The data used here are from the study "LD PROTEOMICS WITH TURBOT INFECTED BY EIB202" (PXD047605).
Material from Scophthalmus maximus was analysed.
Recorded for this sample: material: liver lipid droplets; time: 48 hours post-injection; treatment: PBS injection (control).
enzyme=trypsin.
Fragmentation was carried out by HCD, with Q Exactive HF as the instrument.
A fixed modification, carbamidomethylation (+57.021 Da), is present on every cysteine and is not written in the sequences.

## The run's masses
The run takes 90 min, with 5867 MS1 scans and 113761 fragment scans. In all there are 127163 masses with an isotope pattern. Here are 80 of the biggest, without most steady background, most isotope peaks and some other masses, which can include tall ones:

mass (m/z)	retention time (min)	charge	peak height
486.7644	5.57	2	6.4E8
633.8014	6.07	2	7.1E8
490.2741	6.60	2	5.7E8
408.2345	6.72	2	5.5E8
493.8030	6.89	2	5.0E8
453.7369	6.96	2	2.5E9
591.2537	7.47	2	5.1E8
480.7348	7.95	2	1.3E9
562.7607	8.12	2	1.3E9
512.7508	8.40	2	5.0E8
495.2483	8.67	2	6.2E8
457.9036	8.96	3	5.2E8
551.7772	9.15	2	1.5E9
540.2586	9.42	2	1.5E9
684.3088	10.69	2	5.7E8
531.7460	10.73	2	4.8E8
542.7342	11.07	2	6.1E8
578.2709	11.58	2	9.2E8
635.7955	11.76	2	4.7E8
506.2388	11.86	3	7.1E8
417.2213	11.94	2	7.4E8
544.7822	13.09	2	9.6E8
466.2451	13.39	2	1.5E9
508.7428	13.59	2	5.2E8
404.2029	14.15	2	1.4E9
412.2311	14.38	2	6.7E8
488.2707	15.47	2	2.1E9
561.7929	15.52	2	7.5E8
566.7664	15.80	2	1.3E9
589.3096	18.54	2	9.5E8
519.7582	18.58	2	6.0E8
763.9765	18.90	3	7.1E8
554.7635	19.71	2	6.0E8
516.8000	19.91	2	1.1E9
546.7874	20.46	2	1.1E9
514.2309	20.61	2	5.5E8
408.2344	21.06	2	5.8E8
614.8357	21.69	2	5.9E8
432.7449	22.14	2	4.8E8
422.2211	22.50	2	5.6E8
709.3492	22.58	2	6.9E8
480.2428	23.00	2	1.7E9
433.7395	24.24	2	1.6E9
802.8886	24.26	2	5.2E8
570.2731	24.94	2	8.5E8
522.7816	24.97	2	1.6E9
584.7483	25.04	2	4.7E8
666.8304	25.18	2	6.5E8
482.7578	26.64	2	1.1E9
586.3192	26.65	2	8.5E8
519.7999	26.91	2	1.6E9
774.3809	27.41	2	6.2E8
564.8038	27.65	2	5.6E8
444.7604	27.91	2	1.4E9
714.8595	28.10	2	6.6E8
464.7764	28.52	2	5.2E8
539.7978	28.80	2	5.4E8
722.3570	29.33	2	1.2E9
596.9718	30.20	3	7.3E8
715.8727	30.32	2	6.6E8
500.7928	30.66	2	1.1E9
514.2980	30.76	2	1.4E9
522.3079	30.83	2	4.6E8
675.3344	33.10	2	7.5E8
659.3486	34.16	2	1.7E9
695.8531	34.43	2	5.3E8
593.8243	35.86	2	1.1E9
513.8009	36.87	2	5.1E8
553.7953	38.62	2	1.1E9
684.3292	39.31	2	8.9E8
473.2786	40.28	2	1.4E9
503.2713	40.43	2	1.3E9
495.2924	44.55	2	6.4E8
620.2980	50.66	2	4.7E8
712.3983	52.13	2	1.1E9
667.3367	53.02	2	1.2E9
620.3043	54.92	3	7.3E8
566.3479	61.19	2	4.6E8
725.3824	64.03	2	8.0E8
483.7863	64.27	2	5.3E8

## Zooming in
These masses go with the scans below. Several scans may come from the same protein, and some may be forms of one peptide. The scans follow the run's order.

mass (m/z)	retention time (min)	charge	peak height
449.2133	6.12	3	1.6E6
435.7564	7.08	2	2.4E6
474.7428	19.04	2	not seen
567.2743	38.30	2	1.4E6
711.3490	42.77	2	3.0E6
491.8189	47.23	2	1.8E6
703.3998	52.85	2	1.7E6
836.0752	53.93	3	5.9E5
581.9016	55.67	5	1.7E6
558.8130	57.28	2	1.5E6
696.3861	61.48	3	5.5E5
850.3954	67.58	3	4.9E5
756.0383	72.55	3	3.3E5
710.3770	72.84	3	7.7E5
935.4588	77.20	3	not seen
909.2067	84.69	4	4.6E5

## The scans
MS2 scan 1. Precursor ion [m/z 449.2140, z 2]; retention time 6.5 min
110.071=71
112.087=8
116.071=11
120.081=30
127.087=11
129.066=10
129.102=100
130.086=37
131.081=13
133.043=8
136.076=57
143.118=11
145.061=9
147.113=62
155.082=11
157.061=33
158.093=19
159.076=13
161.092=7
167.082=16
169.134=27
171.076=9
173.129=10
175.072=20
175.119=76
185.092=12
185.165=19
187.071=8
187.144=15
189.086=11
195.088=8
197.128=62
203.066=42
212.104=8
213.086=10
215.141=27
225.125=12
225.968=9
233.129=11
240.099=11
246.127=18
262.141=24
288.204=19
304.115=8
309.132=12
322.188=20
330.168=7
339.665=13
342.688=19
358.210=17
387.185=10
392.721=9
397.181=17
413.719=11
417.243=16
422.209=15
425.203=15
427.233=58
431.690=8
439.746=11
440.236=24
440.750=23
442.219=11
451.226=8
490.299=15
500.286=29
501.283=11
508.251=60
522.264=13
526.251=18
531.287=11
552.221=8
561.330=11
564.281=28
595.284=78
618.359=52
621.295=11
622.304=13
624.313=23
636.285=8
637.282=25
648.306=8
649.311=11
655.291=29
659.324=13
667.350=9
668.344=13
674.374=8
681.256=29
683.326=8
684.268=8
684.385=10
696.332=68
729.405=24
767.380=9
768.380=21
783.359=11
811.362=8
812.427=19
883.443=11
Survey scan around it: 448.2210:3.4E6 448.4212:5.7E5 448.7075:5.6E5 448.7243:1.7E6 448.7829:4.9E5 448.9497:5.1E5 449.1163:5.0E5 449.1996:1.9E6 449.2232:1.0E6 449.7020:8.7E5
Labelled peaks:
129.102 → y(1)-H2O
130.086 → y(1)-NH3
136.076 → Imm-Y
147.113 → y(1)
215.141 → a(2)
225.125 → b(2)-H2O
262.141 → y(2)
425.203 → y(3)
526.251 → y(4)
636.285 → b(5)
637.282 → y(5)-H2O
655.291 → y(5)
768.380 → y(6)
Sequences that fit:
* EIETYDK, probability 95%
Probably co-isolated: SDTSGEFR [z=2] - y(1) 175.119, b(2) 203.066, b(3) 304.115, y(2) 322.188, y(4) 508.251, y(5) 595.284, y(6) 696.332, y(7) 811.362

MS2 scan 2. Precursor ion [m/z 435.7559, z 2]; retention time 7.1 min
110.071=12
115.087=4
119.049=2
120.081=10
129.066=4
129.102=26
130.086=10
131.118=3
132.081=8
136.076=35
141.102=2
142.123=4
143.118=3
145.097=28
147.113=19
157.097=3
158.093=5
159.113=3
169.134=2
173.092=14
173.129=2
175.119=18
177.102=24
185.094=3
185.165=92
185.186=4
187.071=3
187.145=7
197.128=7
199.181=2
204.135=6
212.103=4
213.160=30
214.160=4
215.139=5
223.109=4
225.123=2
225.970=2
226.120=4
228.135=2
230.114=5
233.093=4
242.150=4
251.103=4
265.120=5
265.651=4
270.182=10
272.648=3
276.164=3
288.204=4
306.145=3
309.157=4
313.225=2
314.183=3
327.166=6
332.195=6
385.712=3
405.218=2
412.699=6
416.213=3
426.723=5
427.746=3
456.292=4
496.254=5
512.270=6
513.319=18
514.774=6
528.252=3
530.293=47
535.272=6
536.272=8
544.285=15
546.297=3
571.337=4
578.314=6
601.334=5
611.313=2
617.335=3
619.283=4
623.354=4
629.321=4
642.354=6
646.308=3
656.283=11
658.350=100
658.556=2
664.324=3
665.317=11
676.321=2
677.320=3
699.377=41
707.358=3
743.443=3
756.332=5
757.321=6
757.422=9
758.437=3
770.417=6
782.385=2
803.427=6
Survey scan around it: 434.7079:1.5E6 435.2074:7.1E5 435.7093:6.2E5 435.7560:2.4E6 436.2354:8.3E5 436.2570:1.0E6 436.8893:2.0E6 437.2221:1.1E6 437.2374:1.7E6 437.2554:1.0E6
Labelled peaks:
129.102 → y(1)-H2O
130.086 → y(1)-NH3
147.113 → y(1)
185.165 → a(2)
204.135 → y(2)
213.160 → b(2)
214.160 → b(2) 13C
226.120 → internal-GAP
228.135 → internal-VGA
265.651 → y(5)(2+)
270.182 → b(3)
309.157 → internal-PTQ-H2O
314.183 → y(3)-H2O
327.166 → internal-PTQ
332.195 → y(3)
416.213 → y(4)-NH3
530.293 → y(5)
601.334 → y(6)
658.350 → y(7)
757.422 → y(8)
Sequences that fit:
* LVGAPTQGK, probability 99%

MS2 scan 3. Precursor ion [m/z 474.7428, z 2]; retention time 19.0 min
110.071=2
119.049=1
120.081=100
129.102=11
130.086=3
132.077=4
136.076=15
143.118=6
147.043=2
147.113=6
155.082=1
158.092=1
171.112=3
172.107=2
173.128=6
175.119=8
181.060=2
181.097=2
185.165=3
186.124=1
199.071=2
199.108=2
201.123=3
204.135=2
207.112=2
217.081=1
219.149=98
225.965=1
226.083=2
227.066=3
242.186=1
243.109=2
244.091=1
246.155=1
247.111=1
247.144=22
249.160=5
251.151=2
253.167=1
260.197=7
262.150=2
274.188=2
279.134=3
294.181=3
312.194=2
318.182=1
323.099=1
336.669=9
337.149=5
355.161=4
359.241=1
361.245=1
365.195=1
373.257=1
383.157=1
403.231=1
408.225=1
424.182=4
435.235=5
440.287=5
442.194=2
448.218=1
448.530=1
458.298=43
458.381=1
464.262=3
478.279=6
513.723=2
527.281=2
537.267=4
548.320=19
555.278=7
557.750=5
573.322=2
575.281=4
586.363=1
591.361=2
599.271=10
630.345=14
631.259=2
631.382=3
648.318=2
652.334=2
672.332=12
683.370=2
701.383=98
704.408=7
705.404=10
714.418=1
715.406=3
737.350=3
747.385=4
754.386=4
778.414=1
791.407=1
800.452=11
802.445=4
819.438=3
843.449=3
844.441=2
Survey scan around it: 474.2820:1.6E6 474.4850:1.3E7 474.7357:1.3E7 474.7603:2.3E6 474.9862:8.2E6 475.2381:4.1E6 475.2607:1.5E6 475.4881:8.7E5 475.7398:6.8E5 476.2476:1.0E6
Labelled peaks:
136.076 → Imm-Y
217.081 → a(2)
227.066 → b(2)-H2O
279.134 → y(2)
383.157 → b(4)-H2O
435.235 → y(3)
548.320 → y(4)
652.334 → b(6)-H2O
704.408 → y(6)
819.438 → y(7)
Sequences that fit:
* EDGVIRPY, probability 80%
* something unlisted, probability 20%

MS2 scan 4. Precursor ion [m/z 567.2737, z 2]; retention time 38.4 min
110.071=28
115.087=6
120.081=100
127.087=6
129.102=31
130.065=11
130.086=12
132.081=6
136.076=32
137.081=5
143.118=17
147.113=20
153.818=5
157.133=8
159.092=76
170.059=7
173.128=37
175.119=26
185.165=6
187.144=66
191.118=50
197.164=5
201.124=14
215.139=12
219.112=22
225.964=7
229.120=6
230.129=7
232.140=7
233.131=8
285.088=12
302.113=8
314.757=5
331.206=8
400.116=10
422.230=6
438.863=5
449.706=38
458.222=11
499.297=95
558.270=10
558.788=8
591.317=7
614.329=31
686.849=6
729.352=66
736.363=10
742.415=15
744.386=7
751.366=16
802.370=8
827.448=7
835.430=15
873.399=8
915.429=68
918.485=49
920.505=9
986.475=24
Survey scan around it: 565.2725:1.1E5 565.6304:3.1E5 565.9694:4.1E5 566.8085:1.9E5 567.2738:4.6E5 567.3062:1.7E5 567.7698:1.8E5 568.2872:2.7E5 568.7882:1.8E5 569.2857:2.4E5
Labelled peaks:
120.081 → Imm-F
159.092 → Imm-W
175.119 → y(1)
191.118 → a(2)
219.112 → b(2)
302.113 → internal-WD
331.206 → y(3)
449.706 → y(8)-NH3(2+)
458.222 → y(8)(2+)
499.297 → y(5)
558.270 → parent-H2O(2+)
614.329 → y(6)
729.352 → y(7)
915.429 → y(8)
986.475 → y(9)
Sequences that fit:
* FAWDDPAGVR, probability 99%

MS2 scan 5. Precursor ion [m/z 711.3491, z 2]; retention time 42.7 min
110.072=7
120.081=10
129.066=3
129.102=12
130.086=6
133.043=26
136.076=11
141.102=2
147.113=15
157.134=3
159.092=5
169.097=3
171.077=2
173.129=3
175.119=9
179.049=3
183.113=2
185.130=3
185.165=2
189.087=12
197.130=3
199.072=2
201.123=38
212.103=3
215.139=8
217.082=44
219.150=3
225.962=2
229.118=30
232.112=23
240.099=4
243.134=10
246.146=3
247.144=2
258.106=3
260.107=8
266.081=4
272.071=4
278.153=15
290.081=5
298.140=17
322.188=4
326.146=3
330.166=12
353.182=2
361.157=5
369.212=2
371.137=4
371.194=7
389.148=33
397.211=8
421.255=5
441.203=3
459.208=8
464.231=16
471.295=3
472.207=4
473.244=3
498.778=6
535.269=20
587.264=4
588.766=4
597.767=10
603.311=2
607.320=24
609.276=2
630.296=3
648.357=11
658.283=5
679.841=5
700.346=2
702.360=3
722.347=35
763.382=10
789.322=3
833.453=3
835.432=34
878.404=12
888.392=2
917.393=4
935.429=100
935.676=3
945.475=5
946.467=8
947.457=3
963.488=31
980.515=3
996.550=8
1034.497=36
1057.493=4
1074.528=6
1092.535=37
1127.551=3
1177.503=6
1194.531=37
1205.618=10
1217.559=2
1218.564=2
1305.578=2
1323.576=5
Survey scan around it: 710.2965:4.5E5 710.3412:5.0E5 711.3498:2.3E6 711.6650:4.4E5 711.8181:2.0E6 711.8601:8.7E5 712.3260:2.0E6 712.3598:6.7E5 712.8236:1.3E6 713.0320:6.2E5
Labelled peaks:
120.081 → Imm-F
175.119 → y(1)
189.087 → a(2)
199.072 → b(2)-H2O
217.082 → b(2)
322.188 → y(2)
330.166 → b(3)
353.182 → internal-IEQ-H2O
371.194 → internal-IEQ
421.255 → y(3)
441.203 → b(4)-H2O
459.208 → b(4)
473.244 → y(8)-H2O(2+)
587.264 → b(5)
603.311 → y(10)(2+)
607.320 → y(5)
700.346 → b(6)
722.347 → y(6)
835.432 → y(7)
945.475 → y(8)-H2O
946.467 → y(8)-NH3
963.488 → y(8)
1074.528 → y(9)-H2O
1092.535 → y(9)
1205.618 → y(10)
Sequences that fit:
* SEIEQLDGEVFR, probability 99%
Probably co-isolated: VECVGDDIAWMK [z=2] - y(1) 147.113, b(2) 229.118, y(2) 278.153, b(3) 389.148, y(3) 464.231, y(4) 535.269, y(5) 648.357, y(6) 763.382, y(7) 878.404, y(8) 935.429, y(9) 1034.497, y(10) 1194.531, y(11) 1323.576

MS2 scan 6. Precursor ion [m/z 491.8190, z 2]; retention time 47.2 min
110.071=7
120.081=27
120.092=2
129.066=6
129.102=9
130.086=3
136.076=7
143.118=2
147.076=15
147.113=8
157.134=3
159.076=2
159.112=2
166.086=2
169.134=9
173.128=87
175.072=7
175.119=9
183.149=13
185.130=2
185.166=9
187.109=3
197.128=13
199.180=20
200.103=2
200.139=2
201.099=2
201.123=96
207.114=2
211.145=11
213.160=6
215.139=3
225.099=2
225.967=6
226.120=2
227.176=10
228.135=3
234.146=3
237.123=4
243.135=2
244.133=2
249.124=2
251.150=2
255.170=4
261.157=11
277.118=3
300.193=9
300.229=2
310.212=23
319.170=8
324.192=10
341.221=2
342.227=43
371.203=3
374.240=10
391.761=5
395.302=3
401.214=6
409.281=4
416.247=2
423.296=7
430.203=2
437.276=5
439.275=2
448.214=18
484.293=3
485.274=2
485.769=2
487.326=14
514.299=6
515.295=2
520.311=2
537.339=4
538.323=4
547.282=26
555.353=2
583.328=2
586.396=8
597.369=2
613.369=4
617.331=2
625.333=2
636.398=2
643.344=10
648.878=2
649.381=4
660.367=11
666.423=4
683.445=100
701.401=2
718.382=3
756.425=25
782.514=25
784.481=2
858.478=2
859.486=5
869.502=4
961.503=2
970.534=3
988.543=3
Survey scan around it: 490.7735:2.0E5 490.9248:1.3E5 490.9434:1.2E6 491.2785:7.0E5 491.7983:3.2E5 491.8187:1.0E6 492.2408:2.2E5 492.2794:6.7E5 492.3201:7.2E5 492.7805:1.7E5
Labelled peaks:
129.102 → y(1)-H2O
130.086 → y(1)-NH3
147.113 → y(1)
169.134 → internal-VP-CO
173.128 → a(2)
185.166 → internal-IV-CO
197.128 → internal-VP
199.180 → internal-LL-CO
200.139 → internal-LN-CO
201.123 → b(2)
213.160 → internal-IV
227.176 → internal-LL
228.135 → internal-LN
244.133 → y(2)-NH3
261.157 → y(2)
300.193 → b(3)
310.212 → internal-IVP
341.221 → internal-LLN
342.227 → y(6)(2+)
374.240 → y(3)
391.761 → y(7)(2+)
409.281 → internal-IVPV
423.296 → internal-PVLL
487.326 → y(4)
537.339 → internal-PVLLN
586.396 → y(5)
666.423 → y(6)-NH3
683.445 → y(6)
782.514 → y(7)
Sequences that fit:
* SIVPVLLNK, probability 99%

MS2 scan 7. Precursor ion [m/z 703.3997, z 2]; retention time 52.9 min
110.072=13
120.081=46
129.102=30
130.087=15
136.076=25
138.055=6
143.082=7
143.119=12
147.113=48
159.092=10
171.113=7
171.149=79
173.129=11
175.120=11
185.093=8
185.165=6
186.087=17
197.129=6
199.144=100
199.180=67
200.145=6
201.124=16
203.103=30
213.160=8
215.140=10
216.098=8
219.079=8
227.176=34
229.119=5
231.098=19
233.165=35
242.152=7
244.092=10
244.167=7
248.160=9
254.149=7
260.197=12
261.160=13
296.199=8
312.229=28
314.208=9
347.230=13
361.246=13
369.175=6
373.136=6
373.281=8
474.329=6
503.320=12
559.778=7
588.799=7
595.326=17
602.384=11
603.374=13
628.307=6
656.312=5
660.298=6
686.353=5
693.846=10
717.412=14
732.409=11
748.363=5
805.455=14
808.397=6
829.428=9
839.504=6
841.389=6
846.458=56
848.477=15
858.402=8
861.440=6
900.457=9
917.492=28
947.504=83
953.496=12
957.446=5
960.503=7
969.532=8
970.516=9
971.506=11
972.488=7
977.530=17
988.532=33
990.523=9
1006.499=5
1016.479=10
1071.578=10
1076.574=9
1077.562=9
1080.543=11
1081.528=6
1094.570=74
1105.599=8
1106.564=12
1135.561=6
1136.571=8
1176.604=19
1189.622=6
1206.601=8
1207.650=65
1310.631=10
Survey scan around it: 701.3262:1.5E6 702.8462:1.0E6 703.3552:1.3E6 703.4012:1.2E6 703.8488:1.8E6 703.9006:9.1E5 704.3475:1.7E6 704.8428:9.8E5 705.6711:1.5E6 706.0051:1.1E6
Labelled peaks:
120.081 → Imm-F
129.102 → y(1)-H2O
130.087 → y(1)-NH3
147.113 → y(1)
171.149 → a(2)
173.129 → internal-VT-CO
185.165 → internal-VL-CO
199.144 → b(2)
201.124 → internal-VT
203.103 → internal-TE-CO
213.160 → internal-VL
231.098 → internal-TE
233.165 → internal-LF-CO
248.160 → y(2)
261.160 → internal-LF
312.229 → b(3)
347.230 → y(3)
503.320 → y(5)
595.326 → y(11)-H2O(2+)
602.384 → y(6)
717.412 → y(7)
829.428 → y(8)-NH3
846.458 → y(8)
947.504 → y(9)
960.503 → b(9)
1076.574 → y(10)-H2O
1094.570 → y(10)
1207.650 → y(11)
Sequences that fit:
* VVLFTEDVGVVTK, probability 99%
Probably co-isolated: LLSLTNEEAM(ox)AANEELTIK [z=3] - b(2) 227.176, y(2) 260.197, b(3) 314.208, y(3) 361.246, y(4) 474.329, y(5) 603.374, y(6) 732.409, y(8) 917.492, b(9) 971.506, y(9) 988.532, y(10) 1135.561, y(11) 1206.601

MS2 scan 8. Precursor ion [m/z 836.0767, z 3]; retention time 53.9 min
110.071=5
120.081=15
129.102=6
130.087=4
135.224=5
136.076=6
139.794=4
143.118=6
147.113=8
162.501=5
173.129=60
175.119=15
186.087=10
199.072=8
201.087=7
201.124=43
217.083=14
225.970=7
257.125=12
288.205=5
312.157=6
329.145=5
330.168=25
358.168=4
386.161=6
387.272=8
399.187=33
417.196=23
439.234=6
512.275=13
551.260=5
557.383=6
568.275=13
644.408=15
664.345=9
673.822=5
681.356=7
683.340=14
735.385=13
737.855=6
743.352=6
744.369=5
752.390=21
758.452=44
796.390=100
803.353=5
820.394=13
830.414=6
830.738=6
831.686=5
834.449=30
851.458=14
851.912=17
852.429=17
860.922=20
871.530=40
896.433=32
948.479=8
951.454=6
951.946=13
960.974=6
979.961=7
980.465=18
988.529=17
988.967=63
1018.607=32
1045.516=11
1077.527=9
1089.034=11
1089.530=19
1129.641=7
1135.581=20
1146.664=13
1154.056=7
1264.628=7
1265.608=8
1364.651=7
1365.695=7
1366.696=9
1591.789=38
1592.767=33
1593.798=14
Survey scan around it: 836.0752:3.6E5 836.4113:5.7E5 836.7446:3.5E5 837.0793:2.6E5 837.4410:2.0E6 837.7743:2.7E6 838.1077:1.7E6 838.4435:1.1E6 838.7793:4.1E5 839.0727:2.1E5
Labelled peaks:
110.071 → Imm-H
120.081 → Imm-F
136.076 → Imm-Y
173.129 → a(2)
175.119 → y(1)
186.087 → internal-GQ
199.072 → internal-ES-H2O
201.087 → internal-AE
201.124 → b(2)
217.083 → internal-ES
257.125 → internal-GQA
312.157 → b(3)-H2O
329.145 → internal-QAE
330.168 → b(3)
399.187 → b(4)-H2O
417.196 → b(4)
439.234 → y(3)
512.275 → b(5)-H2O
568.275 → y(4)
681.356 → y(5)
683.340 → y(11)(2+)
752.390 → y(6)
796.390 → y(13)(2+)
830.414 → parent-NH3(3+)
834.449 → y(7)-NH3
851.458 → y(7)
851.912 → y(14)-H2O(2+)
860.922 → y(14)(2+)
896.433 → y(15)(2+)
951.454 → y(16)-H2O(2+)
951.946 → y(16)-NH3(2+)
960.974 → b(18)-H2O(2+)
979.961 → y(17)-H2O(2+)
980.465 → y(17)-NH3(2+)
988.529 → y(8)
988.967 → y(17)(2+)
1045.516 → y(18)(2+)
1089.034 → y(19)(2+)
1089.530 → y(19)(2+) 13C
1135.581 → y(9)
1264.628 → y(10)
1365.695 → y(11)
1366.696 → y(11) 13C
1591.789 → y(13)
Sequences that fit:
* SLESIGQAEPETEFHVALETYR, probability 99%

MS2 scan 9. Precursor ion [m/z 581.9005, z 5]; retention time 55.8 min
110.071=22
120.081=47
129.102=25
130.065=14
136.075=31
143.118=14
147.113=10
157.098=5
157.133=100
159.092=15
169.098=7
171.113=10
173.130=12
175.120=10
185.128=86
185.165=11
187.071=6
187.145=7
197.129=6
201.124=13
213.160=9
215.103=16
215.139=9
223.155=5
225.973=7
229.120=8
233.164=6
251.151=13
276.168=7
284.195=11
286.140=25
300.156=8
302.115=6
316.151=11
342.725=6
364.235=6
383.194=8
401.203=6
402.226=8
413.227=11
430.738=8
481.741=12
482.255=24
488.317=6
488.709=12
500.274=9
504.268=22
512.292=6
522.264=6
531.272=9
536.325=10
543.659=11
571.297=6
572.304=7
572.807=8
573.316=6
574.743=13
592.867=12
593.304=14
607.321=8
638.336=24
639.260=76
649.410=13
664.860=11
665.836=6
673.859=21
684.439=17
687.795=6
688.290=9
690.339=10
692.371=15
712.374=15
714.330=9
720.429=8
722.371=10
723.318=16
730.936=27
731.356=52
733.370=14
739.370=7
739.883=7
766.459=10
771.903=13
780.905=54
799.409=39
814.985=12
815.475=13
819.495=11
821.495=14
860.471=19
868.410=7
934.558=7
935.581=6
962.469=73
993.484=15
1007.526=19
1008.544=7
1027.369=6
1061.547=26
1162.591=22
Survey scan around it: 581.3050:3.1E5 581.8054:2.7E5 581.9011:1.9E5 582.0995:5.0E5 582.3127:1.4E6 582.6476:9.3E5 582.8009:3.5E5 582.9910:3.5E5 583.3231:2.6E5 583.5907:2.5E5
Labelled peaks:
110.071 → Imm-H
136.075 → Imm-Y
159.092 → Imm-W
175.120 → y(1)
223.155 → a(2)
251.151 → b(2)
342.725 → y(6)(2+)
364.235 → internal-IIH
488.317 → y(4)
488.709 → b(9)(2+)
536.325 → y(9)(2+)
543.659 → y(14)(3+)
592.867 → y(10)(2+)
639.260 → b(11)(2+)
649.410 → y(11)(2+)
684.439 → y(6)
687.795 → b(12)(2+)
714.330 → b(7)-H2O
723.318 → b(13)(2+)
730.936 → y(12)(2+)
766.459 → y(13)(2+)
814.985 → y(14)(2+)
821.495 → y(7)
Sequences that fit:
* HIASHGEEDWDPAYIIHLHPVVTLR, probability 99%
Probably co-isolated: AVDWVAFAER [z=2] - b(2) 171.113, b(3) 286.140, y(4) 522.264, y(5) 593.304, y(6) 692.371, y(8) 993.484

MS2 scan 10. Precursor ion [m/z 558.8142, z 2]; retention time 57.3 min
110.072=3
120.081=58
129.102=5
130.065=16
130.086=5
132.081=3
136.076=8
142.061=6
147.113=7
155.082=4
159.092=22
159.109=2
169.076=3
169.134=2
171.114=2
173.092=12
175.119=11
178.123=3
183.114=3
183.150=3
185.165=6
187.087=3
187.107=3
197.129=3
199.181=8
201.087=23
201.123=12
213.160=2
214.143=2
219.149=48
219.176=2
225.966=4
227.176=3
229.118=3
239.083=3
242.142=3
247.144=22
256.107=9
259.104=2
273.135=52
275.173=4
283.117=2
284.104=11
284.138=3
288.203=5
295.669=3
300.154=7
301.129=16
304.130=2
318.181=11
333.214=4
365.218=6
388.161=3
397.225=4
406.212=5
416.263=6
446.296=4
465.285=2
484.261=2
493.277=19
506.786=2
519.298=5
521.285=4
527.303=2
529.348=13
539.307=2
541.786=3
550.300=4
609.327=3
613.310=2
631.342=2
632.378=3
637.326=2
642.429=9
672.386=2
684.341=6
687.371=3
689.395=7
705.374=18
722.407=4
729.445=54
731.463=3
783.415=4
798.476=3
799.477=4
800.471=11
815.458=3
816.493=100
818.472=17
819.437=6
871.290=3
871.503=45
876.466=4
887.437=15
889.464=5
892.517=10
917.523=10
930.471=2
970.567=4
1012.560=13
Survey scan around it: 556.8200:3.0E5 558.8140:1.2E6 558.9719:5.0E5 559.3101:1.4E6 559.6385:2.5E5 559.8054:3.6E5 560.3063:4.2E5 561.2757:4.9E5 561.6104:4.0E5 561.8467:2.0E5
Labelled peaks:
159.092 → Imm-W
175.119 → y(1)
273.135 → a(2)
283.117 → b(2)-H2O
284.104 → b(2)-NH3
288.203 → y(2)
301.129 → b(2)
388.161 → b(3)
416.263 → y(3)
493.277 → y(8)-NH3(2+)
529.348 → y(4)
550.300 → parent-NH3(2+)
642.429 → y(5)
684.341 → b(6)-NH3
798.476 → y(7)-H2O
816.493 → y(7)
Sequences that fit:
* NWSSLLQLR, probability 99%

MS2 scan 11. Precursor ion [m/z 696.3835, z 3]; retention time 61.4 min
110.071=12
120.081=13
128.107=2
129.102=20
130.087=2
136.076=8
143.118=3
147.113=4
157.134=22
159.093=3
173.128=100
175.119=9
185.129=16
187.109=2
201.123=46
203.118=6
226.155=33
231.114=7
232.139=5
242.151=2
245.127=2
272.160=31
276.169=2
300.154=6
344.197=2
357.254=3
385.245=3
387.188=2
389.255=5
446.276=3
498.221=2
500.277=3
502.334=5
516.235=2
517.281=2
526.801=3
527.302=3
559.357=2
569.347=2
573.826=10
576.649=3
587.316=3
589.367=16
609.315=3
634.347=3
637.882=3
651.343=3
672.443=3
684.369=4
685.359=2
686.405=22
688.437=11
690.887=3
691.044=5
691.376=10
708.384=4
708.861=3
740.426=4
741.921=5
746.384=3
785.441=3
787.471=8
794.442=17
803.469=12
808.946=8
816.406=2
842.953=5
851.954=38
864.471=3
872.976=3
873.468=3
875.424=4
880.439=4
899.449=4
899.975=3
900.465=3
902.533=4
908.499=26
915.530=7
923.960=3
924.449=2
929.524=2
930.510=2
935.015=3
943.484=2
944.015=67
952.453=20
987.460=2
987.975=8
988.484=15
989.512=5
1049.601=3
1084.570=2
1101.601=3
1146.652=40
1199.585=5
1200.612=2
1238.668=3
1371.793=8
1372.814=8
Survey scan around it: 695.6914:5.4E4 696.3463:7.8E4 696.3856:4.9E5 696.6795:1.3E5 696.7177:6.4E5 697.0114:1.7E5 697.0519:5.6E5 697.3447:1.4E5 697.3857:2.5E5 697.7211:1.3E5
Labelled peaks:
120.081 → Imm-F
157.134 → internal-IA-CO
173.128 → a(2)
175.119 → y(1)
185.129 → internal-IA
187.109 → internal-VS
201.123 → b(2)
226.155 → internal-PK
245.127 → internal-PF
272.160 → b(3)
276.169 → y(2)
300.154 → internal-ALD
344.197 → internal-PFV
385.245 → b(4)
387.188 → internal-ALDS
389.255 → y(3)
500.277 → b(5)
502.334 → y(4)
569.347 → internal-PKPFV
573.826 → y(10)(2+)
589.367 → y(5)
637.882 → y(11)(2+)
684.369 → internal-PKPFVD
686.405 → y(12)(2+)
688.437 → y(6)
741.921 → y(13)-H2O(2+)
794.442 → y(14)(2+)
803.469 → y(7)
842.953 → y(15)-H2O(2+)
851.954 → y(15)(2+)
899.975 → y(16)-NH3(2+)
902.533 → y(8)
908.499 → y(16)(2+)
935.015 → y(17)-H2O(2+)
944.015 → y(17)(2+)
1049.601 → y(9)
1146.652 → y(10)
1371.793 → y(12)
Sequences that fit:
* SIALDSEPKPFVDVSIITR, probability 99%

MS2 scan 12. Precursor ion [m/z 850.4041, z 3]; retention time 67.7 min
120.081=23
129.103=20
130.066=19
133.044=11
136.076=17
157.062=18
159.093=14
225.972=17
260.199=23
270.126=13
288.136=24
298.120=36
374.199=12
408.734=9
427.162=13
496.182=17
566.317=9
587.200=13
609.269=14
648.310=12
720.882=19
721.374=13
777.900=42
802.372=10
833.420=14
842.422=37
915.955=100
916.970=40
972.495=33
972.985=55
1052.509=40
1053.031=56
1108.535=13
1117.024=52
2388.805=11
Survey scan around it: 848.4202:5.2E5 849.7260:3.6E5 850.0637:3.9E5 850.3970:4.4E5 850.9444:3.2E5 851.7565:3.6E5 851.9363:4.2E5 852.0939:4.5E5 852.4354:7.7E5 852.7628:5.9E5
Labelled peaks:
120.081 → Imm-F
129.103 → y(1)-H2O
133.044 → Imm-C(cam)
136.076 → Imm-Y
159.093 → Imm-W
260.199 → y(2)
288.136 → a(2)
298.120 → b(2)-H2O
427.162 → b(3)-H2O
587.200 → b(4)-H2O
720.882 → y(13)(2+)
777.900 → y(14)(2+)
833.420 → y(15)-H2O(2+)
842.422 → y(15)(2+)
915.955 → y(16)(2+)
972.495 → y(17)(2+)
1052.509 → y(18)(2+)
1108.535 → y(19)-NH3(2+)
1117.024 → y(19)(2+)
Sequences that fit:
* EWECLFENFYRPSAVSGSELK via the M+1 peak, probability 90%

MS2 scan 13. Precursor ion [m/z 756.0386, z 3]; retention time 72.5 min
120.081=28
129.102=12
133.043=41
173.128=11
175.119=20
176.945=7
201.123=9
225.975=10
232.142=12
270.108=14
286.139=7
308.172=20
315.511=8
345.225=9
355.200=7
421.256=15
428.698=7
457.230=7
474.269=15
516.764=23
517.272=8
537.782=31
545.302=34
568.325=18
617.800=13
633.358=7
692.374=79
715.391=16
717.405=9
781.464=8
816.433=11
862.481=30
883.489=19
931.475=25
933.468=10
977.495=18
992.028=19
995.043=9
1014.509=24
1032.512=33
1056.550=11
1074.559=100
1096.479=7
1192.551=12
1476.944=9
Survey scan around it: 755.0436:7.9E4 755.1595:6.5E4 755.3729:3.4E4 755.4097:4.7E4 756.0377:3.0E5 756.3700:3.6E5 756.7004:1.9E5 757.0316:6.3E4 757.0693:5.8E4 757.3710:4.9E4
Labelled peaks:
120.081 → Imm-F
133.043 → Imm-C(cam)
175.119 → y(1)
232.142 → y(2)
270.108 → internal-PDG
286.139 → internal-DGL
308.172 → b(3)
345.225 → y(3)
421.256 → b(4)
457.230 → b(8)-H2O(2+)
474.269 → y(4)
516.764 → b(9)(2+)
537.782 → y(10)(2+)
545.302 → y(5)
568.325 → b(5)
617.800 → y(11)(2+)
692.374 → y(6)
715.391 → b(6)
816.433 → b(7)
862.481 → y(8)
931.475 → b(8)
977.495 → y(9)
1014.509 → b(9)-H2O
1032.512 → b(9)
1056.550 → y(10)-H2O
1074.559 → y(10)
1192.551 → b(10)
Sequences that fit:
* AVHIFFTDTCPDGLFAEIGR, probability 99%

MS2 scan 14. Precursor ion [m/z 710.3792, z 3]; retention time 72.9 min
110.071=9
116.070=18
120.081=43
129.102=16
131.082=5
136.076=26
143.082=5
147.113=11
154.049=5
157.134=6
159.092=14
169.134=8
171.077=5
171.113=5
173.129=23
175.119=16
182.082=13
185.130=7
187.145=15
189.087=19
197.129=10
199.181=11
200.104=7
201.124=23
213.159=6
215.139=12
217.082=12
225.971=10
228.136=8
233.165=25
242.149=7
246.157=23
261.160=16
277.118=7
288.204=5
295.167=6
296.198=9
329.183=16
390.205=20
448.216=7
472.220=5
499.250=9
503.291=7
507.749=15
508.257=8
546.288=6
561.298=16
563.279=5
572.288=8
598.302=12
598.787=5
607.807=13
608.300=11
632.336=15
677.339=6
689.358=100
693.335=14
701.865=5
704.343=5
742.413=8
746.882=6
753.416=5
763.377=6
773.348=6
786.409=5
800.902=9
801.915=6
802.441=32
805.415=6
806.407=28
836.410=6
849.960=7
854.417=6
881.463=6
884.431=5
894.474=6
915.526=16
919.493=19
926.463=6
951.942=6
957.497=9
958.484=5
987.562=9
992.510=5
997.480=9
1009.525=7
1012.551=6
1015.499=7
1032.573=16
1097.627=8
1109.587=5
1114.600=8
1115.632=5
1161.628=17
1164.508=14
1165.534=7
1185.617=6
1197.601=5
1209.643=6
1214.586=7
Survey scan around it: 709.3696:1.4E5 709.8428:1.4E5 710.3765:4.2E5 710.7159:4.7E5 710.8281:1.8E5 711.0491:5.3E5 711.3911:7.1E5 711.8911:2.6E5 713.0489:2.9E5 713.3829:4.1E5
Labelled peaks:
173.129 → a(2)
175.119 → y(1)
201.124 → b(2)
242.149 → internal-LGA
246.157 → y(2)
329.183 → b(3)
448.216 → y(4)
561.298 → y(5)
632.336 → y(6)
689.358 → y(7)
802.441 → y(8)
915.526 → y(9)
926.463 → b(9)-H2O
997.480 → b(10)-H2O
1015.499 → b(10)
1214.586 → b(12)
Sequences that fit:
* TVQLTDANTAQALLGAISDAR, probability 99%

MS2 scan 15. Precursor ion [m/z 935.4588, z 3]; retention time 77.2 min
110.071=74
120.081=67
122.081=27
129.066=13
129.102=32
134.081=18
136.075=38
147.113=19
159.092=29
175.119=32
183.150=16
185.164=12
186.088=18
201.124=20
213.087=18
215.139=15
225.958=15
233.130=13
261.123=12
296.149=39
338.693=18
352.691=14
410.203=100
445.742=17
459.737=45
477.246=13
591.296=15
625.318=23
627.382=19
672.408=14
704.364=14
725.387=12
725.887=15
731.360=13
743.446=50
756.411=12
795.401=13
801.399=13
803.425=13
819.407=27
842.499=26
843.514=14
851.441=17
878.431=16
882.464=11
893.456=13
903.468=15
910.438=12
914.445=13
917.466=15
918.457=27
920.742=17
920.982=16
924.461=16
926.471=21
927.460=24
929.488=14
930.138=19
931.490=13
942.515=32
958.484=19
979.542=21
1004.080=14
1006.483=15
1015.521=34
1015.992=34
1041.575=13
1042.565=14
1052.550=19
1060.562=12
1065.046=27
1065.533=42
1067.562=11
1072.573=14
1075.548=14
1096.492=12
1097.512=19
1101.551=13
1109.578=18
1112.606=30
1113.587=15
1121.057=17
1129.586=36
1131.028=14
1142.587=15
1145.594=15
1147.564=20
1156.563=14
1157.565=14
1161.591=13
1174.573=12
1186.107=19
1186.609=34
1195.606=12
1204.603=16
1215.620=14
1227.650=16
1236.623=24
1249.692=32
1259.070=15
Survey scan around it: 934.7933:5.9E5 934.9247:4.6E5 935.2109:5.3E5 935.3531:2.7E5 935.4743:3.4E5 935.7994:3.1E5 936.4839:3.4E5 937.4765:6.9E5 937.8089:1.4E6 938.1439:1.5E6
Labelled peaks:
110.071 → Imm-H
120.081 → Imm-F
136.075 → Imm-Y
159.092 → Imm-W
175.119 → y(1)
186.088 → b(2)
627.382 → y(5)
756.411 → y(6)
803.425 → y(13)(2+)
942.515 → y(7)
958.484 → y(15)(2+)
1015.521 → y(16)(2+)
1015.992 → b(17)-H2O(2+)
1041.575 → y(8)
1065.046 → y(17)(2+)
1112.606 → y(9)
1121.057 → y(18)-NH3(2+)
1129.586 → y(18)(2+)
1186.107 → y(19)(2+)
1186.609 → y(19)(2+) 13C
1227.650 → y(20)-H2O(2+)
1236.623 → y(20)(2+)
1249.692 → y(10)
Sequences that fit:
* ANM(ox)TLEVNYFNEIHAVWEPLIER, probability 99%

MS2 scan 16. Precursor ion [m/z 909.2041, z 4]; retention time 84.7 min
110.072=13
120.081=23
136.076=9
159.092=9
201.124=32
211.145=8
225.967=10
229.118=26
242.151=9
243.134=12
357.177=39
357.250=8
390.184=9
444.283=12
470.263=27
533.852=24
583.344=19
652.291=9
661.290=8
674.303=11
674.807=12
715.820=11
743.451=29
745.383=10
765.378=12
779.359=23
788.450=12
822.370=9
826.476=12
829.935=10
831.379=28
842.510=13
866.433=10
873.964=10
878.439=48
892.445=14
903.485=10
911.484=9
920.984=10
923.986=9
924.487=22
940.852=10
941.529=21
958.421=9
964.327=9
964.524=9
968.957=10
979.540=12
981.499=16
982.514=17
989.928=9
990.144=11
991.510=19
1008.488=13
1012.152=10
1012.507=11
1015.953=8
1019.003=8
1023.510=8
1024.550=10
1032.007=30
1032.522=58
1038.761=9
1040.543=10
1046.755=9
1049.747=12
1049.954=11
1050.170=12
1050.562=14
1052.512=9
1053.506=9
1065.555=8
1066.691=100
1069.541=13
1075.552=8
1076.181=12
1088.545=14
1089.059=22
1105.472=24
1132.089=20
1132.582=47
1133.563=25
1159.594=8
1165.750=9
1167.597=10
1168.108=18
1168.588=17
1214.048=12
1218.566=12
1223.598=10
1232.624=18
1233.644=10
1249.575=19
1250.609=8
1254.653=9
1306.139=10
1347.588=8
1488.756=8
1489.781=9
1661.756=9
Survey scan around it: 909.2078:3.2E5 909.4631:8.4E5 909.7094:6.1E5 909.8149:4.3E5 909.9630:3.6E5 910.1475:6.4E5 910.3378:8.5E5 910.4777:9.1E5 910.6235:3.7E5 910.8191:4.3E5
Labelled peaks:
110.072 → Imm-H
120.081 → Imm-F
201.124 → a(2)
229.118 → b(2)
357.177 → b(3)
357.250 → y(3)
444.283 → y(4)
470.263 → b(4)
583.344 → b(5)
829.935 → y(14)(2+)
911.484 → b(8)
923.986 → y(16)(2+)
981.499 → y(17)(2+)
1023.510 → y(18)-NH3(2+)
1024.550 → b(9)
1032.007 → y(18)(2+)
1088.545 → y(19)(2+)
1132.089 → y(20)(2+)
1132.582 → y(20)(2+) 13C
1167.597 → y(21)(2+)
1168.108 → y(21)(2+) 13C
1223.598 → y(22)-NH3(2+)
1254.653 → y(10)
1488.756 → y(12)
Sequences that fit:
* DLQLLQAELM(ox)EASLTDTSGLSFFEHFHISPIK, probability 90%
Probably co-isolated: AVM(ox)DHVSDSFLETNVPLLVLIEAAK [z=3] - y(10) 1066.691, y(11) 1165.750, b(12) 1347.588, b(15) 1661.756

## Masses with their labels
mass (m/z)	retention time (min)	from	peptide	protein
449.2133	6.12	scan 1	EIETYDK	Syntaxin-binding protein 2 (A0A6A4SP25)
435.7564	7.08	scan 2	LVGAPTQGK	Putative vacuolar protein sorting-associated protein 13C isoform 2 (A0A2U9BB69)
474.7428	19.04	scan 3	EDGVIRPY (uncertain)	Putative vacuolar protein sorting-associated protein 13C isoform 2 (A0A2U9BB69), if the peptide is right
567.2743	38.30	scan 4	FAWDDPAGVR	Putative vacuolar protein sorting-associated protein 13C isoform 2 (A0A2U9BB69)
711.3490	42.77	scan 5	SEIEQLDGEVFR	Putative vacuolar protein sorting-associated protein 13C isoform 2 (A0A2U9BB69)
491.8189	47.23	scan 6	SIVPVLLNK	Syntaxin-binding protein 2 (A0A6A4SP25)
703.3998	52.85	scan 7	VVLFTEDVGVVTK	Putative vacuolar protein sorting-associated protein 13C isoform 2 (A0A2U9BB69)
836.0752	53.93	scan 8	SLESIGQAEPETEFHVALETYR	Putative vacuolar protein sorting-associated protein 13C isoform 2 (A0A2U9BB69)
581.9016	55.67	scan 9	HIASHGEEDWDPAYIIHLHPVVTLR	Putative vacuolar protein sorting-associated protein 13C isoform 2 (A0A2U9BB69)
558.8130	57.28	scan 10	NWSSLLQLR	Putative vacuolar protein sorting-associated protein 13C isoform 2 (A0A2U9BB69)
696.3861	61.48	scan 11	SIALDSEPKPFVDVSIITR	Putative vacuolar protein sorting-associated protein 13C isoform 2 (A0A2U9BB69)
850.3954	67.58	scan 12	EWECLFENFYRPSAVSGSELK via the M+1 peak	Putative vacuolar protein sorting-associated protein 13C isoform 2 (A0A2U9BB69)
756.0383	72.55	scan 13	AVHIFFTDTCPDGLFAEIGR	Syntaxin-binding protein 2 (A0A6A4SP25)
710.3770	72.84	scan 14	TVQLTDANTAQALLGAISDAR	Putative vacuolar protein sorting-associated protein 13C isoform 2 (A0A2U9BB69)
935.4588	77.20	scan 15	ANM(ox)TLEVNYFNEIHAVWEPLIER	Putative vacuolar protein sorting-associated protein 13C isoform 2 (A0A2U9BB69)
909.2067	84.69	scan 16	DLQLLQAELM(ox)EASLTDTSGLSFFEHFHISPIK	Putative vacuolar protein sorting-associated protein 13C isoform 2 (A0A2U9BB69)

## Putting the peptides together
- Scans 1, 6 and 13: 3 peptides of Syntaxin-binding protein 2 (F2P81_015121, A0A6A4SP25). These scans cover residues 196-215 and 483-498 of its 688 residues.
- Scans 2, 4, 5, 7, 8, 9, 10, 11, 12, 14, 15 and 16: 12 peptides of Putative vacuolar protein sorting-associated protein 13C isoform 2 (SMAX5B_007987, A0A2U9BB69). These scans cover residues 2250-2281, 2386-2394, 2508-2529, 2592-2616, 2948-2957, 3000-3012, 3170-3188, 3243-3274, 3560-3571, 3606-3626 and 3647-3667 of its 3690 residues. Scan 3 may belong here too.